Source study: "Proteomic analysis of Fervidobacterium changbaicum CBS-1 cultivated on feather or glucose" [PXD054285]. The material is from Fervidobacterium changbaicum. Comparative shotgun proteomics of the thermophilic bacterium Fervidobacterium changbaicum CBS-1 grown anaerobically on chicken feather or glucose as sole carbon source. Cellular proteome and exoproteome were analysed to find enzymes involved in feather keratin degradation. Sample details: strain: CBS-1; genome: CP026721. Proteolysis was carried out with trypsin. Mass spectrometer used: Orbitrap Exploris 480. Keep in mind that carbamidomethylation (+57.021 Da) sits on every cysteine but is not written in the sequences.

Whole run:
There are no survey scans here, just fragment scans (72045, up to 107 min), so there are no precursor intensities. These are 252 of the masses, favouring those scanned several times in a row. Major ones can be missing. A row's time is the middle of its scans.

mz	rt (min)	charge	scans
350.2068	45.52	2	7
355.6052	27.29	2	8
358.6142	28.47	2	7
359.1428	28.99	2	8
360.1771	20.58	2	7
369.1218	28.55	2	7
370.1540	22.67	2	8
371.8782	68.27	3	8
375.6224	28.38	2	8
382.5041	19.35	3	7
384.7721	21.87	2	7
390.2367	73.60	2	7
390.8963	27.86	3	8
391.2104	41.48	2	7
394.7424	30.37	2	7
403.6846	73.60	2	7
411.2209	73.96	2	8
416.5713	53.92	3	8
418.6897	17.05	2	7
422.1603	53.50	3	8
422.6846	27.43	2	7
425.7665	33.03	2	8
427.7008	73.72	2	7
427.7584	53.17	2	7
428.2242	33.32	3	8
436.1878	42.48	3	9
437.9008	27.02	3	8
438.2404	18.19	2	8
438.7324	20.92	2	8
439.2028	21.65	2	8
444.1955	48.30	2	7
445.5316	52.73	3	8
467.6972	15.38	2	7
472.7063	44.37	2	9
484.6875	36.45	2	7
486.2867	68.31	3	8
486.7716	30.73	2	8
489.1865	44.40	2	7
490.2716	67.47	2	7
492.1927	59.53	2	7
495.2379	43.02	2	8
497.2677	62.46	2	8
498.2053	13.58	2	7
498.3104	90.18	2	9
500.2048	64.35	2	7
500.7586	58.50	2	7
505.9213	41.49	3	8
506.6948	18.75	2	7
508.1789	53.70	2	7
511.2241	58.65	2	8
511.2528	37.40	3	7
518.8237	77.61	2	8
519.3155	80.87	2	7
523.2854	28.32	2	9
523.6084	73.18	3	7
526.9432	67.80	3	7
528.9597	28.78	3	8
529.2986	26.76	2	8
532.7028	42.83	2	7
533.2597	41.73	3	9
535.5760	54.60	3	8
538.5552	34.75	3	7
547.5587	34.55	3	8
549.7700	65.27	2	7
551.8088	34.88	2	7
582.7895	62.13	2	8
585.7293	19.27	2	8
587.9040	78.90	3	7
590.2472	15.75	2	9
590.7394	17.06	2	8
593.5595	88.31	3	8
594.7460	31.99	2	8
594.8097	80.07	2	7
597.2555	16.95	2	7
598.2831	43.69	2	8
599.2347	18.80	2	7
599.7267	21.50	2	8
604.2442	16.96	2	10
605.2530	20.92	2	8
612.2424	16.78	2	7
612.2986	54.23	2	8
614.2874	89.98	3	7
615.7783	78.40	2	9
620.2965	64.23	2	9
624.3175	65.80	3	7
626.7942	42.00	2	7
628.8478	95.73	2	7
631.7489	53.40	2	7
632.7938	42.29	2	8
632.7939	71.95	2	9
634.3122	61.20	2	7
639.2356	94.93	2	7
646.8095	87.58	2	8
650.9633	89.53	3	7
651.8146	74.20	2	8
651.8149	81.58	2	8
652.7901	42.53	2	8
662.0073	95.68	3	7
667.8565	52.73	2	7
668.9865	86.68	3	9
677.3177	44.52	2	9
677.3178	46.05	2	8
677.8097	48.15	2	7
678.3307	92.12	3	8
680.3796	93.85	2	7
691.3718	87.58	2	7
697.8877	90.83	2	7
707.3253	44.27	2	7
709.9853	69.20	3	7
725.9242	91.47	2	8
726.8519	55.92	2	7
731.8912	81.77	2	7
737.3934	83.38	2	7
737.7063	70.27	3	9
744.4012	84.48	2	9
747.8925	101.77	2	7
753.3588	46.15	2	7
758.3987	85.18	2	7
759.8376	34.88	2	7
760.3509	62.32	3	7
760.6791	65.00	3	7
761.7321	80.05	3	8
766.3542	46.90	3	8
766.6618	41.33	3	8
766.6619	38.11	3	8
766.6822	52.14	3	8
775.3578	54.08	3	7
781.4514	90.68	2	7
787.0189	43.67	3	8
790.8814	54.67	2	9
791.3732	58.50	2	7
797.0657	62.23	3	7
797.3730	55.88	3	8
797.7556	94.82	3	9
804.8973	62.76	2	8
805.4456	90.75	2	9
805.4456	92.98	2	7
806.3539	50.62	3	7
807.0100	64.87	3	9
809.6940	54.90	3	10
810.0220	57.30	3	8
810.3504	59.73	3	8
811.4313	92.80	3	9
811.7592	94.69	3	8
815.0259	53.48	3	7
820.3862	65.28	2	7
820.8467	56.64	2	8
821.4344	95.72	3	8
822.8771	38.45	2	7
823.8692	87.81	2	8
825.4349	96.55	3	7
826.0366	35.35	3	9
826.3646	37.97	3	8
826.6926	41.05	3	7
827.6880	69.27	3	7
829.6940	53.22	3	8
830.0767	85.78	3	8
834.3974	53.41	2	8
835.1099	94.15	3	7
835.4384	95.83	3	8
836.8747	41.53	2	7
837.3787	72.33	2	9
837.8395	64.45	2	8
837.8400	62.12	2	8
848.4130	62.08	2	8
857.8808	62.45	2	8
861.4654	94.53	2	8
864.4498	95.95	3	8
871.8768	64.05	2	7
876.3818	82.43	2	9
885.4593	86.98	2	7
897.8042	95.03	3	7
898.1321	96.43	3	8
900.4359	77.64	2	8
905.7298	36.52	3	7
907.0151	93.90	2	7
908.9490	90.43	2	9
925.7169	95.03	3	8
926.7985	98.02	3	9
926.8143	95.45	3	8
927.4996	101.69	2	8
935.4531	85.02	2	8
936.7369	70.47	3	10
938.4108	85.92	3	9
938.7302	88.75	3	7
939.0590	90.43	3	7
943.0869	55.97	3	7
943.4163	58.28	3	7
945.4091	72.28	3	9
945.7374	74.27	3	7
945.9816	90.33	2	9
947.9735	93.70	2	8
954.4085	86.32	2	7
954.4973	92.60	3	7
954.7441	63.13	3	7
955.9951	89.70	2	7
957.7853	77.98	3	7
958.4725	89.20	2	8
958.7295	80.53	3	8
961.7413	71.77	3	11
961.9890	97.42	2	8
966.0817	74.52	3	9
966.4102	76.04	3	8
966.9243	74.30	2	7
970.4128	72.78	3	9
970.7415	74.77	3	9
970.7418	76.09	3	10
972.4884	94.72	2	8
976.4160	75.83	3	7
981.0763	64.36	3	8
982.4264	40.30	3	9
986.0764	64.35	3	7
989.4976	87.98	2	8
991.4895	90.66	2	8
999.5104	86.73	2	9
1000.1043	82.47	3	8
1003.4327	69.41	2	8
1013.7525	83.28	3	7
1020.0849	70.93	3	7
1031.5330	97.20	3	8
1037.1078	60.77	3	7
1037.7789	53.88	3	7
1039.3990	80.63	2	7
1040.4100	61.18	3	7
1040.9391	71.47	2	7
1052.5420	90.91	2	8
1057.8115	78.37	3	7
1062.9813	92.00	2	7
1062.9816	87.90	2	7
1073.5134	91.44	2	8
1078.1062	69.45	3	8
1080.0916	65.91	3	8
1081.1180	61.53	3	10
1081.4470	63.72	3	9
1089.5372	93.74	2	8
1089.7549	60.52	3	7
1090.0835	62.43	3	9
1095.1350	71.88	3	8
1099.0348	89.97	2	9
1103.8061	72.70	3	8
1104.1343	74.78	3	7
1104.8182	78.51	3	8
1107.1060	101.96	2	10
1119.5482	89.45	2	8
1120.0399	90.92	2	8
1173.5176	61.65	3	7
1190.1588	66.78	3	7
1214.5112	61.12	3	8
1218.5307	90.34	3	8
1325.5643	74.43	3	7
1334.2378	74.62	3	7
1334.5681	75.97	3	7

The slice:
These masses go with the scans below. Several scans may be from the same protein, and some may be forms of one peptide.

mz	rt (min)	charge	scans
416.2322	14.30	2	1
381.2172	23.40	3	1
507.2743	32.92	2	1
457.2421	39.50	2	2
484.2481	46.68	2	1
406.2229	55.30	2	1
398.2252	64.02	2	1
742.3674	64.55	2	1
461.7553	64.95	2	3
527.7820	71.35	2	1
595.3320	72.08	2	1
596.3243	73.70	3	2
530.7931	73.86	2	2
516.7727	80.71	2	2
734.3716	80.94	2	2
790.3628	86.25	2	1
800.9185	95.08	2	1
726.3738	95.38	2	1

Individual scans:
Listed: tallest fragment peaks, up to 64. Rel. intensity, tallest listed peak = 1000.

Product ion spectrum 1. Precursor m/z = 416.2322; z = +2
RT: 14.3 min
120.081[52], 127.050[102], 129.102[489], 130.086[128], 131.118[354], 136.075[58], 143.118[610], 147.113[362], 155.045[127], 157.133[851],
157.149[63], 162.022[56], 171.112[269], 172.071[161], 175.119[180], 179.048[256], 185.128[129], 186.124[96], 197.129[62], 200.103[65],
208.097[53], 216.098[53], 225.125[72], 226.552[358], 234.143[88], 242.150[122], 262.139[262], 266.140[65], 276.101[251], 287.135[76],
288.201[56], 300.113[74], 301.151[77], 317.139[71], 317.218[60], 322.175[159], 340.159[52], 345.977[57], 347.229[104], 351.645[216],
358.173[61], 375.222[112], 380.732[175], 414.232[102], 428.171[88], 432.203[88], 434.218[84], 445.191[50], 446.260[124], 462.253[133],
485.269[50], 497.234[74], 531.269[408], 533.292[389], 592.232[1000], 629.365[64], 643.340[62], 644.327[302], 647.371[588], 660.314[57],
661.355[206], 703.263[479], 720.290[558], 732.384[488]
Likeliest peptide: VAQSAIDK 99%
Marked peaks:
a2+	143.118
y1-H2O+	129.102
y7+	732.384
y5+	533.292
y1+	147.113
y6-NH3+	644.327
b2+	171.112
y2+	262.139
y6+	661.355
y6-H2O++	322.175
y1-NH3+	130.086
y4+	446.260
y3+	375.222
int. AQS	287.135
y6-H2O+	643.340
int. AQSA	358.173
Probably mixed in: ALGKDISK, 2+, precursor 416.25. Ions: b2+ 185.128, y2+ 234.143, b3+ 242.150, y3+ 347.229, y4+ 462.253, b5+ 485.269, y6+ 647.371

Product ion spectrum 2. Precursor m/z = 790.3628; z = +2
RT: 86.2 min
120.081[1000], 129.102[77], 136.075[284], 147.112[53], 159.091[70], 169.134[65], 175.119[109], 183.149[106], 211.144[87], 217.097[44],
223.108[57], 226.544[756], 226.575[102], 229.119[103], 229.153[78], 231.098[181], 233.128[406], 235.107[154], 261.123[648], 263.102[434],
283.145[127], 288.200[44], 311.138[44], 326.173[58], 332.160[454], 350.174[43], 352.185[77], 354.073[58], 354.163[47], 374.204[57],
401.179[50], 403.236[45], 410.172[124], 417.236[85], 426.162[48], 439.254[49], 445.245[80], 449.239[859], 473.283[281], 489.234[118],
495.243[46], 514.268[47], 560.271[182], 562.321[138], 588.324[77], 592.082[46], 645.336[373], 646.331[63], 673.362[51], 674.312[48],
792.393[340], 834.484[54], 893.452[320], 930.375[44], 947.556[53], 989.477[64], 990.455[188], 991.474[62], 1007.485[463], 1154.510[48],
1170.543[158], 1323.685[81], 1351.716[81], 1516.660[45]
Likeliest peptide: FDFYNTFGDANLR 99%
Marked peaks:
immonium F	120.081
y9+	1007.485
b2+	263.102
y6+	645.336
y7+	792.393
y8+	893.452
immonium Y	136.075
y4+	473.283
y9-NH3+	990.455
y10+	1170.543
a2+	235.107
int. FY-CO	283.145
b3+	410.172
y1+	175.119
y9-H2O+	989.477
int. DFY	426.162
y9-H2O++	495.243
y2+	288.200
int. FY	311.138

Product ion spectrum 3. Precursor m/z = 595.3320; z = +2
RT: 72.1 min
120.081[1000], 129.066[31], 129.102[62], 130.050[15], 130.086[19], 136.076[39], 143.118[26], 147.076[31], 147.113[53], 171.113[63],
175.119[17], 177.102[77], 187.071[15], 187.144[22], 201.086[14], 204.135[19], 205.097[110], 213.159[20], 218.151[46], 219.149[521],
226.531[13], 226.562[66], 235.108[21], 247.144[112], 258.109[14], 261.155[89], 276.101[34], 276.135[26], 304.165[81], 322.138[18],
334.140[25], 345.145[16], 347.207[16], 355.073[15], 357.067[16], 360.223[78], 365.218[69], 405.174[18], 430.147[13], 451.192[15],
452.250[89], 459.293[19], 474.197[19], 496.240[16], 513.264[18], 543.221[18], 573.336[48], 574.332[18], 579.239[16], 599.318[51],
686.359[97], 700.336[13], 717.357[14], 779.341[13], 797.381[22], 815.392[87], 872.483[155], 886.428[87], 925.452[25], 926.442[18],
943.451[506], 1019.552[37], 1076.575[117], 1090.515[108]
Likeliest peptide: IGFGELNVVGGK 99%
Marked peaks:
immonium F	120.081
y9+	872.483
y11+	1076.575
y3+	261.155
y4+	360.223
b2+	171.113
y1-H2O+	129.102
y1+	147.113
b6-H2O+	599.318
y6+	573.336
y10+	1019.552
a2+	143.118
int. FGE	334.140
y2+	204.135
y5+	459.293
y1-NH3+	130.086
Probably mixed in: VFGAESFSFAK, 2+, precursor 595.30. Ions: y2+ 218.151, b2+ 247.144, b3+ 304.165, y3+ 365.218, y4+ 452.250, y7+ 815.392, y8+ 886.428, y9+ 943.451, y10+ 1090.515

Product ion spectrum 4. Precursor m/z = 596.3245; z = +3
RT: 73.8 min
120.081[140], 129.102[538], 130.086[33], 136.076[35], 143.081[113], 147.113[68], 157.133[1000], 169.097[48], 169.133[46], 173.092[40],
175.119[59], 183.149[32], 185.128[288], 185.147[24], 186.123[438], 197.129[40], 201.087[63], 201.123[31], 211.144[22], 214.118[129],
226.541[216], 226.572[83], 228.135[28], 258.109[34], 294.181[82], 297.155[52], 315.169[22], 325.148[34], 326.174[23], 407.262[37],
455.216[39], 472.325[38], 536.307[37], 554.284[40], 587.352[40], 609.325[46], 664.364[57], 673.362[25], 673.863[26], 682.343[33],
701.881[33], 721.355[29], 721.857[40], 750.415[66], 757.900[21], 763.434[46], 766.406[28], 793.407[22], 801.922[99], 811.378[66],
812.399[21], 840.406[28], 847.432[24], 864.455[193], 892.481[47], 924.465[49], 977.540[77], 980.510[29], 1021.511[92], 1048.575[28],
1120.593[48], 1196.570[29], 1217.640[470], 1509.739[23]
Likeliest peptide: AIAEGKPVEEVQELFK 99%
Marked peaks:
a2+	157.133
y1-H2O+	129.102
y10+	1217.640
int. GK	186.123
b2+	185.128
immonium F	120.081
y14++	801.922
y8+	1021.511
y2+	294.181
y1+	147.113
int. AE	201.087
y5+	664.364
y9+	1120.593
y7+	892.481
int. PV-CO	169.133
y6+	763.434
y10++	609.325
int. PVEEV	554.284
int. AE-CO	173.092
int. PV	197.129
int. PVEE	455.216
y3+	407.262
y4+	536.307
int. QE	258.109
y12++	701.881
y1-NH3+	130.086
b13-NH3++	682.343
y13++	766.406
int. VQ	228.135
y14-NH3++	793.407

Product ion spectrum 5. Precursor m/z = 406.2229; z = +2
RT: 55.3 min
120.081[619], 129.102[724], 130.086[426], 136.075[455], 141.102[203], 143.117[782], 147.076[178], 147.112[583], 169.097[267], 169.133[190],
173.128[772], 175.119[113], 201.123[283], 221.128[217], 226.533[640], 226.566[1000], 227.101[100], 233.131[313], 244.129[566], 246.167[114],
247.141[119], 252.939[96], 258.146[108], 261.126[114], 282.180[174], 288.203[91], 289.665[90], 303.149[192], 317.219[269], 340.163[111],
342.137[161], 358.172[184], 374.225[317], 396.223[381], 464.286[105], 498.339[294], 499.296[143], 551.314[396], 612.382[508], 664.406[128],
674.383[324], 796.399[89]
Likeliest peptide: M[+15.9949]LSFGLK 99%
Marked peaks:
y1-H2O+	129.102
immonium F	120.081
y1+	147.112
y1-NH3+	130.086
y5+	551.314
precursor-CH4SO++	374.225
a2+	233.131
y3+	317.219
y6+	664.406
b2+	261.126
y4+	464.286

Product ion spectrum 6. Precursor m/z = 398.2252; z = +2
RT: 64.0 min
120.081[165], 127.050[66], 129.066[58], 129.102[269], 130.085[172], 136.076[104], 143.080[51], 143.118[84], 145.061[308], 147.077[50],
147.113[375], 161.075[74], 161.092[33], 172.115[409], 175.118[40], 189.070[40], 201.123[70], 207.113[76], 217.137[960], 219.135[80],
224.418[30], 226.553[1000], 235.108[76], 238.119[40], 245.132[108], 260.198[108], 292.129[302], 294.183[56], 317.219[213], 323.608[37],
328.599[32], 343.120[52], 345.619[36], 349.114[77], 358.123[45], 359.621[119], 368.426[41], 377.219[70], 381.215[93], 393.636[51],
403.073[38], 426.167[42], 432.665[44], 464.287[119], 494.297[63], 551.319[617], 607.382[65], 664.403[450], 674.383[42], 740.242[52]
Against scan 5, this peptide measures about 16.00 Da lighter. The peaks in common include scan 5's y1+, y3+, y4+, y5+ and y6+. Shifted by that mass: scan 5's b2+ to 245.132.
Likeliest peptide: MLSFGLK 99%
Marked peaks:
a2+	217.137
y5+	551.319
y6+	664.403
y1+	147.113
int. SFG	292.129
y1-H2O+	129.102
y3+	317.219
y1-NH3+	130.085
immonium F	120.081
y4+	464.287
b2+	245.132
y2+	260.198
int. SF	235.108
int. SF-CO	207.113
int. LS	201.123

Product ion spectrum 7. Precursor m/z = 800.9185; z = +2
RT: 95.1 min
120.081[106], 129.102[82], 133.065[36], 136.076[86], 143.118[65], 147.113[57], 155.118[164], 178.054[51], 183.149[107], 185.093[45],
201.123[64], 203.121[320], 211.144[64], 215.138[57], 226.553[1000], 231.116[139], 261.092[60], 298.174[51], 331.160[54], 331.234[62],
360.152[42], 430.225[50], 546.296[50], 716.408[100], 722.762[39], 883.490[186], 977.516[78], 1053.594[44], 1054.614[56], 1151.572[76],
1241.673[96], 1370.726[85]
Likeliest peptide: VMETSGIFEYIAIK 90%
Marked peaks:
a2+	203.121
y7+	883.490
b2+	231.116
immonium F	120.081
y11+	1241.673
immonium Y	136.076
y12+	1370.726
y1-H2O+	129.102
y3+	331.234
y1+	147.113
y9+	1053.594

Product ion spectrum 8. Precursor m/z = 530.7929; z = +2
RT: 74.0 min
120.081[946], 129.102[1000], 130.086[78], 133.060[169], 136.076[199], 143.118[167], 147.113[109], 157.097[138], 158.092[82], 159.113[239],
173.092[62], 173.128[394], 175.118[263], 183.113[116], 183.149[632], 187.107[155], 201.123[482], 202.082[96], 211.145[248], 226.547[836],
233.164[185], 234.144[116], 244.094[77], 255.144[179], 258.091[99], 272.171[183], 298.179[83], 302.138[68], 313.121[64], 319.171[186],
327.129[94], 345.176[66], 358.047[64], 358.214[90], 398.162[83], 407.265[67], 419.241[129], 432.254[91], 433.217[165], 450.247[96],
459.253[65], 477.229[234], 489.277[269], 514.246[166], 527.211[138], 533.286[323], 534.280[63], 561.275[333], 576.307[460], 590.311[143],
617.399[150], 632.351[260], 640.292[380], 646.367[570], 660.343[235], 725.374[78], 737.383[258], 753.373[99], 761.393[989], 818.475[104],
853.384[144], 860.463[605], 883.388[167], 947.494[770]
Likeliest peptide: LSVDLNFPR 99%
Marked peaks:
y6+	761.393
immonium F	120.081
y8+	947.494
y7+	860.463
y5+	646.367
b2+	201.123
a2+	173.128
y4+	533.286
y1+	175.118
y2+	272.171
y2-NH3+	255.144
y3+	419.241
b2-H2O+	183.113
y1-NH3+	158.092

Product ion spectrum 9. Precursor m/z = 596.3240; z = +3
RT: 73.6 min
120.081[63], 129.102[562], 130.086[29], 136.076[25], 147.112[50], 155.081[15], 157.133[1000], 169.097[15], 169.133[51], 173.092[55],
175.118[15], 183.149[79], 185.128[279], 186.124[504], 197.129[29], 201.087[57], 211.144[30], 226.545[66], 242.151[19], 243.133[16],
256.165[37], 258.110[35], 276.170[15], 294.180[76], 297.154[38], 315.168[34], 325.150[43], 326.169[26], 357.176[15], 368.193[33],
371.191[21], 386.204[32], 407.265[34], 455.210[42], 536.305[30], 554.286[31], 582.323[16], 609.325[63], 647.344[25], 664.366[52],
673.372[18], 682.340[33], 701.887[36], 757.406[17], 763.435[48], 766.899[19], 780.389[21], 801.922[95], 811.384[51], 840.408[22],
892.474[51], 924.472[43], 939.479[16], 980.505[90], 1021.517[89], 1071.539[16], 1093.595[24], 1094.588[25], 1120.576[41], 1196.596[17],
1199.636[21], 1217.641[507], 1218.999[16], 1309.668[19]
The same precursor as scan 4 and at about the same time. Recurring here: that scan's y6+, y7+, y8+, y9+, y10+, y10++, y12++ and y14++.
Likeliest peptide: AIAEGKPVEEVQELFK 99%
Marked peaks:
a2+	157.133
y1-H2O+	129.102
y10+	1217.641
int. GK	186.124
b2+	185.128
y14++	801.922
y8+	1021.517
y2+	294.180
y10++	609.325
immonium F	120.081
int. AE	201.087
int. AE-CO	173.092
y5+	664.366
y7+	892.474
int. PV-CO	169.133
y1+	147.112
y6+	763.435
int. PVEE	455.210
y9+	1120.576
int. EGK-H2O	297.154
b3+	256.165
y12++	701.887
int. QE	258.110
int. EGK	315.168
y3+	407.265
b13-NH3++	682.340
int. AEGK	386.204
y4+	536.305
int. PV	197.129
y1-NH3+	130.086
int. PVE	326.169
y5-NH3+	647.344
int. QEL	371.191
y10-H2O+	1199.636
y11++	673.372
int. EL	243.133
y2-H2O+	276.170
int. EVQ	357.176

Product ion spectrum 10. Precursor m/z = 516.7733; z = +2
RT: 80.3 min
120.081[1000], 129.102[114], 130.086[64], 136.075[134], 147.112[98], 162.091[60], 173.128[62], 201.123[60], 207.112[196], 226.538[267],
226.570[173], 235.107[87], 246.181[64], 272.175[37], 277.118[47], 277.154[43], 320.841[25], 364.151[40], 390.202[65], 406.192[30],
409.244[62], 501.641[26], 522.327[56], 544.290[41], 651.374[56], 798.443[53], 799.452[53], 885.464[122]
Likeliest peptide: FSFELYVK 99%
Marked peaks:
immonium F	120.081
a2+	207.112
immonium Y	136.075
y7+	885.464
y1-H2O+	129.102
y1+	147.112
b2+	235.107
int. FEL	390.202
y1-NH3+	130.086
y2+	246.181
y3+	409.244
y5+	651.374
y4+	522.327
y6+ isotope	799.452
y6+	798.443
int. FE	277.118
int. LY	277.154
int. SFE	364.151

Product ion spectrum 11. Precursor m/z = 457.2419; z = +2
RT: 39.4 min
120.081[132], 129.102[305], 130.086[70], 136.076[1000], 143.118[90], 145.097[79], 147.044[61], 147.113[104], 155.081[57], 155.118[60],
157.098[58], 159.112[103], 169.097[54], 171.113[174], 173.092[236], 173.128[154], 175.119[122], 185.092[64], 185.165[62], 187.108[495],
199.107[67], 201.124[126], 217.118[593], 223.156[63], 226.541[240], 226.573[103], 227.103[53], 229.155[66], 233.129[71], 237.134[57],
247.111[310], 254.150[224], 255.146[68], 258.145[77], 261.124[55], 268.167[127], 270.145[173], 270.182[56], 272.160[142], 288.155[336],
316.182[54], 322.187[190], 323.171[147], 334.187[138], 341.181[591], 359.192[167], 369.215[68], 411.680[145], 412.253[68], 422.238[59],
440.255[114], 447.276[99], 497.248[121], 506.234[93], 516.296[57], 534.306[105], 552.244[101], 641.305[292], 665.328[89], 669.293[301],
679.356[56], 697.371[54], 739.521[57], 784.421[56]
Likeliest peptide: YPVHISPT 35%
Marked peaks:
immonium Y	136.076
y2+	217.118
int. PVH	334.187
b4+	497.248
int. PVHIS	534.306
a2+	233.129
y2-H2O+	199.107
b6-H2O+	679.356
b2+	261.124
b6+	697.371

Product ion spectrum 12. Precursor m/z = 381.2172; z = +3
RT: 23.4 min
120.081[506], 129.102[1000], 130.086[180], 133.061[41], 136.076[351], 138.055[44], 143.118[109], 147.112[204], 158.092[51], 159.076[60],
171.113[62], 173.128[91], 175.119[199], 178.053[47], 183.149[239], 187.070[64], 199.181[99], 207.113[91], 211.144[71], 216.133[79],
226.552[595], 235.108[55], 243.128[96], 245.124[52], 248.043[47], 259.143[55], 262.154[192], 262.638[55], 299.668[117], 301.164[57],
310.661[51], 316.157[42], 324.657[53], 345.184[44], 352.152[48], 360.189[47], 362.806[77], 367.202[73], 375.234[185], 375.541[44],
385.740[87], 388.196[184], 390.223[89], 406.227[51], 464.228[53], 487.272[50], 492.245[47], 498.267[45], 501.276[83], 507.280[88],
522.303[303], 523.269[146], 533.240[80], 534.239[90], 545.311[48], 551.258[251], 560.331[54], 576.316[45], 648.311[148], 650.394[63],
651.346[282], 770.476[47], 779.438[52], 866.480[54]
Likeliest peptide: KFSKEFLSR 99%
Marked peaks:
immonium F	120.081
y4+	522.303
y5+	651.346
y1+	175.119
y2+	262.154
y3+	375.234
y6++	390.223
y8++	507.280
b2-NH3+	259.143
y7+	866.480
y2-NH3+	245.124
y6+	779.438
y1-NH3+	158.092
int. FSKE	492.245
y8-H2O++	498.267
precursor-NH3+++	375.541

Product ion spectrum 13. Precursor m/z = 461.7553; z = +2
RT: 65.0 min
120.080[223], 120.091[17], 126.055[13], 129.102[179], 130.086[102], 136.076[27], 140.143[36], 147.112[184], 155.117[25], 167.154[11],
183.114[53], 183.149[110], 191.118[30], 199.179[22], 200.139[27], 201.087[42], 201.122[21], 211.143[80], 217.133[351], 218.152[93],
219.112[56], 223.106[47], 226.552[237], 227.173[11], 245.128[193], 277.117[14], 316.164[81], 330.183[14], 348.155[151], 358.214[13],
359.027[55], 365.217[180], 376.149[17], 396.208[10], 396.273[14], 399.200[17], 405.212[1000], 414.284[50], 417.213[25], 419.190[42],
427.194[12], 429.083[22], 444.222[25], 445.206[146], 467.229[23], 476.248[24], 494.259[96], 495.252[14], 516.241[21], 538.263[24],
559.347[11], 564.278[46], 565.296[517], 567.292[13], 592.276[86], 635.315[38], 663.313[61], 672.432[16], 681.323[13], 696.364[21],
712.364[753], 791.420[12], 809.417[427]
Likeliest peptide: IPFAEFAK 99%
Marked peaks:
y7++	405.212
y6+	712.364
y5+	565.296
y7+	809.417
int. PF-CO	217.133
immonium F	120.080
int. PF	245.128
y1+	147.112
y3+	365.217
y1-H2O+	129.102
int. FAE	348.155
int. PFAE	445.206
a2+	183.149
y1-NH3+	130.086
y4+	494.259
y2+	218.152
int. PFAEF	592.276
int. PFA	316.164
b2+	211.143
int. PFAEFA	663.313
int. FA	219.112
int. AE	201.087
int. AEFA	419.190
int. FA-CO	191.118
y2-H2O+	200.139
y4-H2O+	476.248
y2-NH3+	201.122
int. EF	277.117
b3+	358.214
y7-H2O++	396.208

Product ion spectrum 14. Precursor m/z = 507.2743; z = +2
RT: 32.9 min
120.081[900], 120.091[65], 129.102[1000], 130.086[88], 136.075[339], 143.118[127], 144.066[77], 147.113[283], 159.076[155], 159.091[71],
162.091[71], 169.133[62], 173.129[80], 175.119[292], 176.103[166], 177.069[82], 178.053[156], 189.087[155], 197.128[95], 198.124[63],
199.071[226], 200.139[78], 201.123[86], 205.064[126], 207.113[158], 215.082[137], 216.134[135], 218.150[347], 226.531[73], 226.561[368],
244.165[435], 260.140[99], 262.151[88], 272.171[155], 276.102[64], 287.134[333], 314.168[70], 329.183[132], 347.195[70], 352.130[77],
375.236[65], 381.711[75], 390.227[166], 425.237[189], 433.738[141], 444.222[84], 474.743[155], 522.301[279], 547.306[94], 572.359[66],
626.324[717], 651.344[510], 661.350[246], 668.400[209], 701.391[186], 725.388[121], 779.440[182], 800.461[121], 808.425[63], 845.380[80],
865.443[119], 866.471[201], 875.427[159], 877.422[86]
Against scan 12, the neutral mass is about 128.10 Da lighter. Recurring here: scan 12's y1+, y2+, y3+, y4+, y5+, y6+, y6++ and y7+.
Likeliest peptide: FSKEFLSR 99%
Marked peaks:
immonium F	120.081
y5+	651.344
y1+	175.119
y4+	522.301
y7+	866.471
y6+	779.440
y6++	390.227
a2+	207.113
y7++	433.738
y2+	262.151
y6-NH3++	381.711
y3+	375.236
Probably mixed in: M[+15.9949]GFNSLEAK, 2+, precursor 506.74. Ions: y1+ 147.113, b2+ 205.064, y2+ 218.150, y3+ 347.195, b3+ 352.130, y5+ 547.306, y6+ 661.350, y7+ 808.425, y8+ 865.443

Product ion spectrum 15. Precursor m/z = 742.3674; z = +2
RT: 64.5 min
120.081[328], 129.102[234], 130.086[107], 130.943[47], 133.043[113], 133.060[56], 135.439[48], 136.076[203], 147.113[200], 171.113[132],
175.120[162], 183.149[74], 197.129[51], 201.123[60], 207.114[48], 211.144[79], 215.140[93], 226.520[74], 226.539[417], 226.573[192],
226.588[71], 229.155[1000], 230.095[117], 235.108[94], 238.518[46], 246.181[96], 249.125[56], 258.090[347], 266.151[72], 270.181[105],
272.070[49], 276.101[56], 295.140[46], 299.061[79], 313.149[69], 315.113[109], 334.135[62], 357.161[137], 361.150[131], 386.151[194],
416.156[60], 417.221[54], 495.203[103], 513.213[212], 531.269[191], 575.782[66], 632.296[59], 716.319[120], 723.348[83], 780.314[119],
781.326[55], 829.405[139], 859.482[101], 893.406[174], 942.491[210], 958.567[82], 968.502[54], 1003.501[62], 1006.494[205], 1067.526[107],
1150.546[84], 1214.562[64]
Likeliest peptide: VGLM[+15.9949]NDM[+15.9949]ANFLVK 90%
Marked peaks:
y2-NH3+	229.155
immonium F	120.081
a2+	129.102
y1+	147.113
b5+	531.269
y1-NH3+	130.086
y9+	1067.526
b3+	270.181
y2+	246.181
y10+	1214.562
b4+	417.221

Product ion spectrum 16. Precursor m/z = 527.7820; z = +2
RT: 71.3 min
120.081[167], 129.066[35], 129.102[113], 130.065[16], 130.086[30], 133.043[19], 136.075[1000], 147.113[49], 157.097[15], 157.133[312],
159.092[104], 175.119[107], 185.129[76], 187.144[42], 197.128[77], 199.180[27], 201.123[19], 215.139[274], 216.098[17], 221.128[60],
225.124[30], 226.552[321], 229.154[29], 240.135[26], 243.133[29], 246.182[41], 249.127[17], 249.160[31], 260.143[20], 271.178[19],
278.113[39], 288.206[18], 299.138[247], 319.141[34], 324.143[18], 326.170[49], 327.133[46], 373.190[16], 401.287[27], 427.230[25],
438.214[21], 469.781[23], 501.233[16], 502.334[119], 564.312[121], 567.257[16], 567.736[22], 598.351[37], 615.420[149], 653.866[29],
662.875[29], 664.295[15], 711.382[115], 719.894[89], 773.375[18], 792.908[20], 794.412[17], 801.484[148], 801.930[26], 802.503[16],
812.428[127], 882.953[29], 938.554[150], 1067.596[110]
Likeliest peptide: EITFGNFVK 99%
Marked peaks:
a2+	215.139
immonium F	120.081
y7+	812.428
y5+	564.312
y6+	711.382
y1-H2O+	129.102
y1+	147.113
b3-H2O+	326.170
y2+	246.182
int. FGN	319.141
y1-NH3+	130.086
b2-H2O+	225.124
b2+	243.133
y2-NH3+	229.154
y7-H2O+	794.412

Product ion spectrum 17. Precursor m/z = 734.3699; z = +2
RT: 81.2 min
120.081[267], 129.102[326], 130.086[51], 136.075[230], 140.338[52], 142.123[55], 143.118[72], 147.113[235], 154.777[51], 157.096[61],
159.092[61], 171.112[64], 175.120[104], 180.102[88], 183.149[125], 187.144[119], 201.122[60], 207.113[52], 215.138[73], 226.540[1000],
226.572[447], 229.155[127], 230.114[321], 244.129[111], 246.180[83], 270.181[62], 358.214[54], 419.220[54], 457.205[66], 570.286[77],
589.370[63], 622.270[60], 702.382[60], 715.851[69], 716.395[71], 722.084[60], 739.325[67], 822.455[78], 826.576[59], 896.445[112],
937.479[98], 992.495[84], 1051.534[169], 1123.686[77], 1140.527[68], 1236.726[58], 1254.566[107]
Relative to scan 15, the neutral mass is about 15.99 Da lighter. Recurring here: scan 15's b3+, y1+ and y2+. Shifted by that mass: scan 15's y9+ to 1051.534.
Likeliest peptide: VGLM[+15.9949]NDMANFLVK 99%
Marked peaks:
a2+	129.102
immonium F	120.081
y1+	147.113
y9+	1051.534
y2-NH3+	229.155
y8+	937.479
y2+	246.180
y7+	822.455
b3+	270.181
b2+	157.096
y1-NH3+	130.086

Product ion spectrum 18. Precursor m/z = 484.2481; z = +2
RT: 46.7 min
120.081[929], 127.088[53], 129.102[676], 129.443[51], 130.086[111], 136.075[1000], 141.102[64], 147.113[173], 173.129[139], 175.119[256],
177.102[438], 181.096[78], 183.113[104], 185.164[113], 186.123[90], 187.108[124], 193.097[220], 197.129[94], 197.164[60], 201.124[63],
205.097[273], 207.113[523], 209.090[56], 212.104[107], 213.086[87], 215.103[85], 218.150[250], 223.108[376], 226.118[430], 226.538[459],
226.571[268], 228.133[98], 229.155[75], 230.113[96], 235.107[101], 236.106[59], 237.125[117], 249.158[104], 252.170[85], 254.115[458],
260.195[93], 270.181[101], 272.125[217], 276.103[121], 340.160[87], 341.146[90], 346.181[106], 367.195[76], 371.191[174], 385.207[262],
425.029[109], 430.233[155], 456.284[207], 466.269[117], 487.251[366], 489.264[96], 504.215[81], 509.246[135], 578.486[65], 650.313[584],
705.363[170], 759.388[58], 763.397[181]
Likeliest peptide: GFIYGPDAK 99%
Marked peaks:
immonium Y	136.075
immonium F	120.081
y1-H2O+	129.102
y6+	650.313
a2+	177.102
y5+	487.251
b2+	205.097
y2+	218.150
y7+	763.397
y1+	147.113
y4+	430.233
y1-NH3+	130.086
int. GPDA	341.146
y2-NH3+	201.124

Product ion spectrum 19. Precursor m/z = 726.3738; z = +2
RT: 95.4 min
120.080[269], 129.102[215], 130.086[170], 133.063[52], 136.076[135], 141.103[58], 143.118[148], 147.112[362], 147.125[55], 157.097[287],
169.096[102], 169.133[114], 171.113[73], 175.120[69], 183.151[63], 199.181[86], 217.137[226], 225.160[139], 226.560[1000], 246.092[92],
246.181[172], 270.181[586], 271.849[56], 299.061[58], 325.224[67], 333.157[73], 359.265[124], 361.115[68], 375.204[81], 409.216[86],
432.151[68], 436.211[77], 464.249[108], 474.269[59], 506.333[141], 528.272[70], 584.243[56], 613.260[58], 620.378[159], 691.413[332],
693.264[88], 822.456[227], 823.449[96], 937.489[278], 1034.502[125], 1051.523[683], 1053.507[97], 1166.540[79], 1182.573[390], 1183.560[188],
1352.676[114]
Against scan 17, the neutral mass is about 15.99 Da lighter. Recurring here: scan 17's b2+, b3+, y1+, y2+, y7+, y8+ and y9+.
Likeliest peptide: VGLMNDMANFLVK 99%
Marked peaks:
y9+	1051.523
b3+	270.181
y10+	1182.573
y1+	147.112
y6+	691.413
b2+	157.097
y8+	937.489
immonium F	120.080
y7+	822.456
a2+	129.102
y2+	246.181
y1-NH3+	130.086
y5+	620.378
int. GL-CO	143.118
y4+	506.333
y9-NH3+	1034.502
y3+	359.265
y12+	1352.676
int. MN	246.092
int. NFL	375.204
int. GL	171.113
int. ANF	333.157
int. MND	361.115
int. NFLV	474.269
b6-NH3+	613.260

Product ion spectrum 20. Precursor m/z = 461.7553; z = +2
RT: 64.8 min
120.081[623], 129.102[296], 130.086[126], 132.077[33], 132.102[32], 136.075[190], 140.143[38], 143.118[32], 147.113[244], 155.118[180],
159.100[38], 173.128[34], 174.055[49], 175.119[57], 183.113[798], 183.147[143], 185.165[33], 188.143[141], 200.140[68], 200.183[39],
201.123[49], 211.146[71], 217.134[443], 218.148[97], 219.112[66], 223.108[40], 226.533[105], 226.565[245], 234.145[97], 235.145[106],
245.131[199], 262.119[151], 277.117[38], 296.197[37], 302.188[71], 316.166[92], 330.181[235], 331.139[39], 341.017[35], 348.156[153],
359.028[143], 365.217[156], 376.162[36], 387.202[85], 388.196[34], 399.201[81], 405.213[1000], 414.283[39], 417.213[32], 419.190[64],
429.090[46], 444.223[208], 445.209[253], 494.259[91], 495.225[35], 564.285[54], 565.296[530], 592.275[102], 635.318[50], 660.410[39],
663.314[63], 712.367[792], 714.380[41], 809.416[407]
The same precursor as scan 13 and at about the same time. The peaks in common include that scan's y1+, y2+, y3+, y4+, y5+, y6+, y7+ and y7++.
Likeliest peptide: IPFAEFAK 99%
Marked peaks:
y7++	405.213
y6+	712.367
immonium F	120.081
y5+	565.296
y7+	809.416
y1-H2O+	129.102
int. PFAE	445.209
y1+	147.113
y3+	365.217
int. FAE	348.156
a2+	183.147
y1-NH3+	130.086
int. PFAEF	592.275
y2+	218.148
int. PFA	316.166
y4+	494.259
b2+	211.146
y2-H2O+	200.140
int. FA	219.112
int. AEFA	419.190
int. PFAEFA	663.314
y2-NH3+	201.123
int. EF	277.117
int. FAEF	495.225

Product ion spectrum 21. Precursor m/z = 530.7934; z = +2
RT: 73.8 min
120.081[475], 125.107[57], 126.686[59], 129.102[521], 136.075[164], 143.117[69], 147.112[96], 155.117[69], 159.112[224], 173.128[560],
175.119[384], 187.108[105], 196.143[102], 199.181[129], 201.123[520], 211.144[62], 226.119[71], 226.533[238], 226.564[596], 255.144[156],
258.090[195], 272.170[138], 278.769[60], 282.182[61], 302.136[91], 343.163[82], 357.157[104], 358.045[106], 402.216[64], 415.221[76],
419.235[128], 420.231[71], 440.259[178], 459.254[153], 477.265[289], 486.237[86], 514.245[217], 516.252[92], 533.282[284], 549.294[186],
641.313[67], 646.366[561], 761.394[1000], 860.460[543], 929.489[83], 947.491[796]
The same precursor as scan 8 and at about the same time. The peaks in common include that scan's y1+, y2+, y3+, y4+, y5+, y6+, y7+ and y8+.
Likeliest peptide: LSVDLNFPR 99%
Marked peaks:
y6+	761.394
y8+	947.491
y5+	646.366
a2+	173.128
y7+	860.460
b2+	201.123
immonium F	120.081
y1+	175.119
y4+	533.282
int. SV-CO	159.112
y2-NH3+	255.144
y2+	272.170
y3+	419.235
int. SV	187.108
y4-NH3+	516.252
int. SVD	302.136
y8-H2O+	929.489
int. DLN	343.163
b4+	415.221
y3-NH3+	402.216
b3-H2O+	282.182

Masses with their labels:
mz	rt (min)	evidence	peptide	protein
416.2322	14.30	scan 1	VAQSAIDK	rpsT
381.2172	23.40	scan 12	KFSKEFLSR	Citrate transporter (A0ABX5QQI3)
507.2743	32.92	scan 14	FSKEFLSR	Citrate transporter (A0ABX5QQI3)
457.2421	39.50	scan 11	YPVHISPT (only a guess)	Capsule assembly protein Wzi (A0ABX5QTN1), if the peptide is right
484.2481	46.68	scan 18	GFIYGPDAK	Capsule assembly protein Wzi (A0ABX5QTN1)
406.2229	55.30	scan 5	M[+15.9949]LSFGLK	Capsule assembly protein Wzi (A0ABX5QTN1)
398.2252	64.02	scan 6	MLSFGLK	Capsule assembly protein Wzi (A0ABX5QTN1)
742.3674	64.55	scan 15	VGLM[+15.9949]NDM[+15.9949]ANFLVK	Citrate transporter (A0ABX5QQI3)
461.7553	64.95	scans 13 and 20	IPFAEFAK	Citrate transporter (A0ABX5QQI3)
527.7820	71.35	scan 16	EITFGNFVK	Citrate transporter (A0ABX5QQI3)
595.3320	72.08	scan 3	IGFGELNVVGGK	Capsule assembly protein Wzi (A0ABX5QTN1)
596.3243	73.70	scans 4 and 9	AIAEGKPVEEVQELFK	rpsT
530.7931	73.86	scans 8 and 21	LSVDLNFPR	Capsule assembly protein Wzi (A0ABX5QTN1)
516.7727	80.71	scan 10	FSFELYVK	-
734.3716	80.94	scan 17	VGLM[+15.9949]NDMANFLVK	Citrate transporter (A0ABX5QQI3)
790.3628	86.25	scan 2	FDFYNTFGDANLR	Capsule assembly protein Wzi (A0ABX5QTN1)
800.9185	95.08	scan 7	VMETSGIFEYIAIK	Citrate transporter (A0ABX5QQI3)
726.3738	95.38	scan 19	VGLMNDMANFLVK	Citrate transporter (A0ABX5QQI3)

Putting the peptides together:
- Scans 1, 4 and 9: 2 peptides of Small ribosomal subunit protein bS20 (rpsT, A0ABX5QPP4). These scans cover residues 38-61 of its 95 residues.
- Scans 2, 3, 5, 6, 8, 18 and 21: 5 peptides of Capsule assembly protein Wzi (CBS1_08380, A0ABX5QTN1). These scans cover residues 152-160, 255-279 and 401-416 of its 505 residues. Scan 11 may belong here too.
- Scans 7, 12, 13, 14, 15, 16, 17, 19 and 20: 6 peptides of Citrate transporter (CBS1_02200, A0ABX5QQI3). These scans cover residues 68-81, 166-173, 201-209, 294-306 and 395-403 of its 427 residues.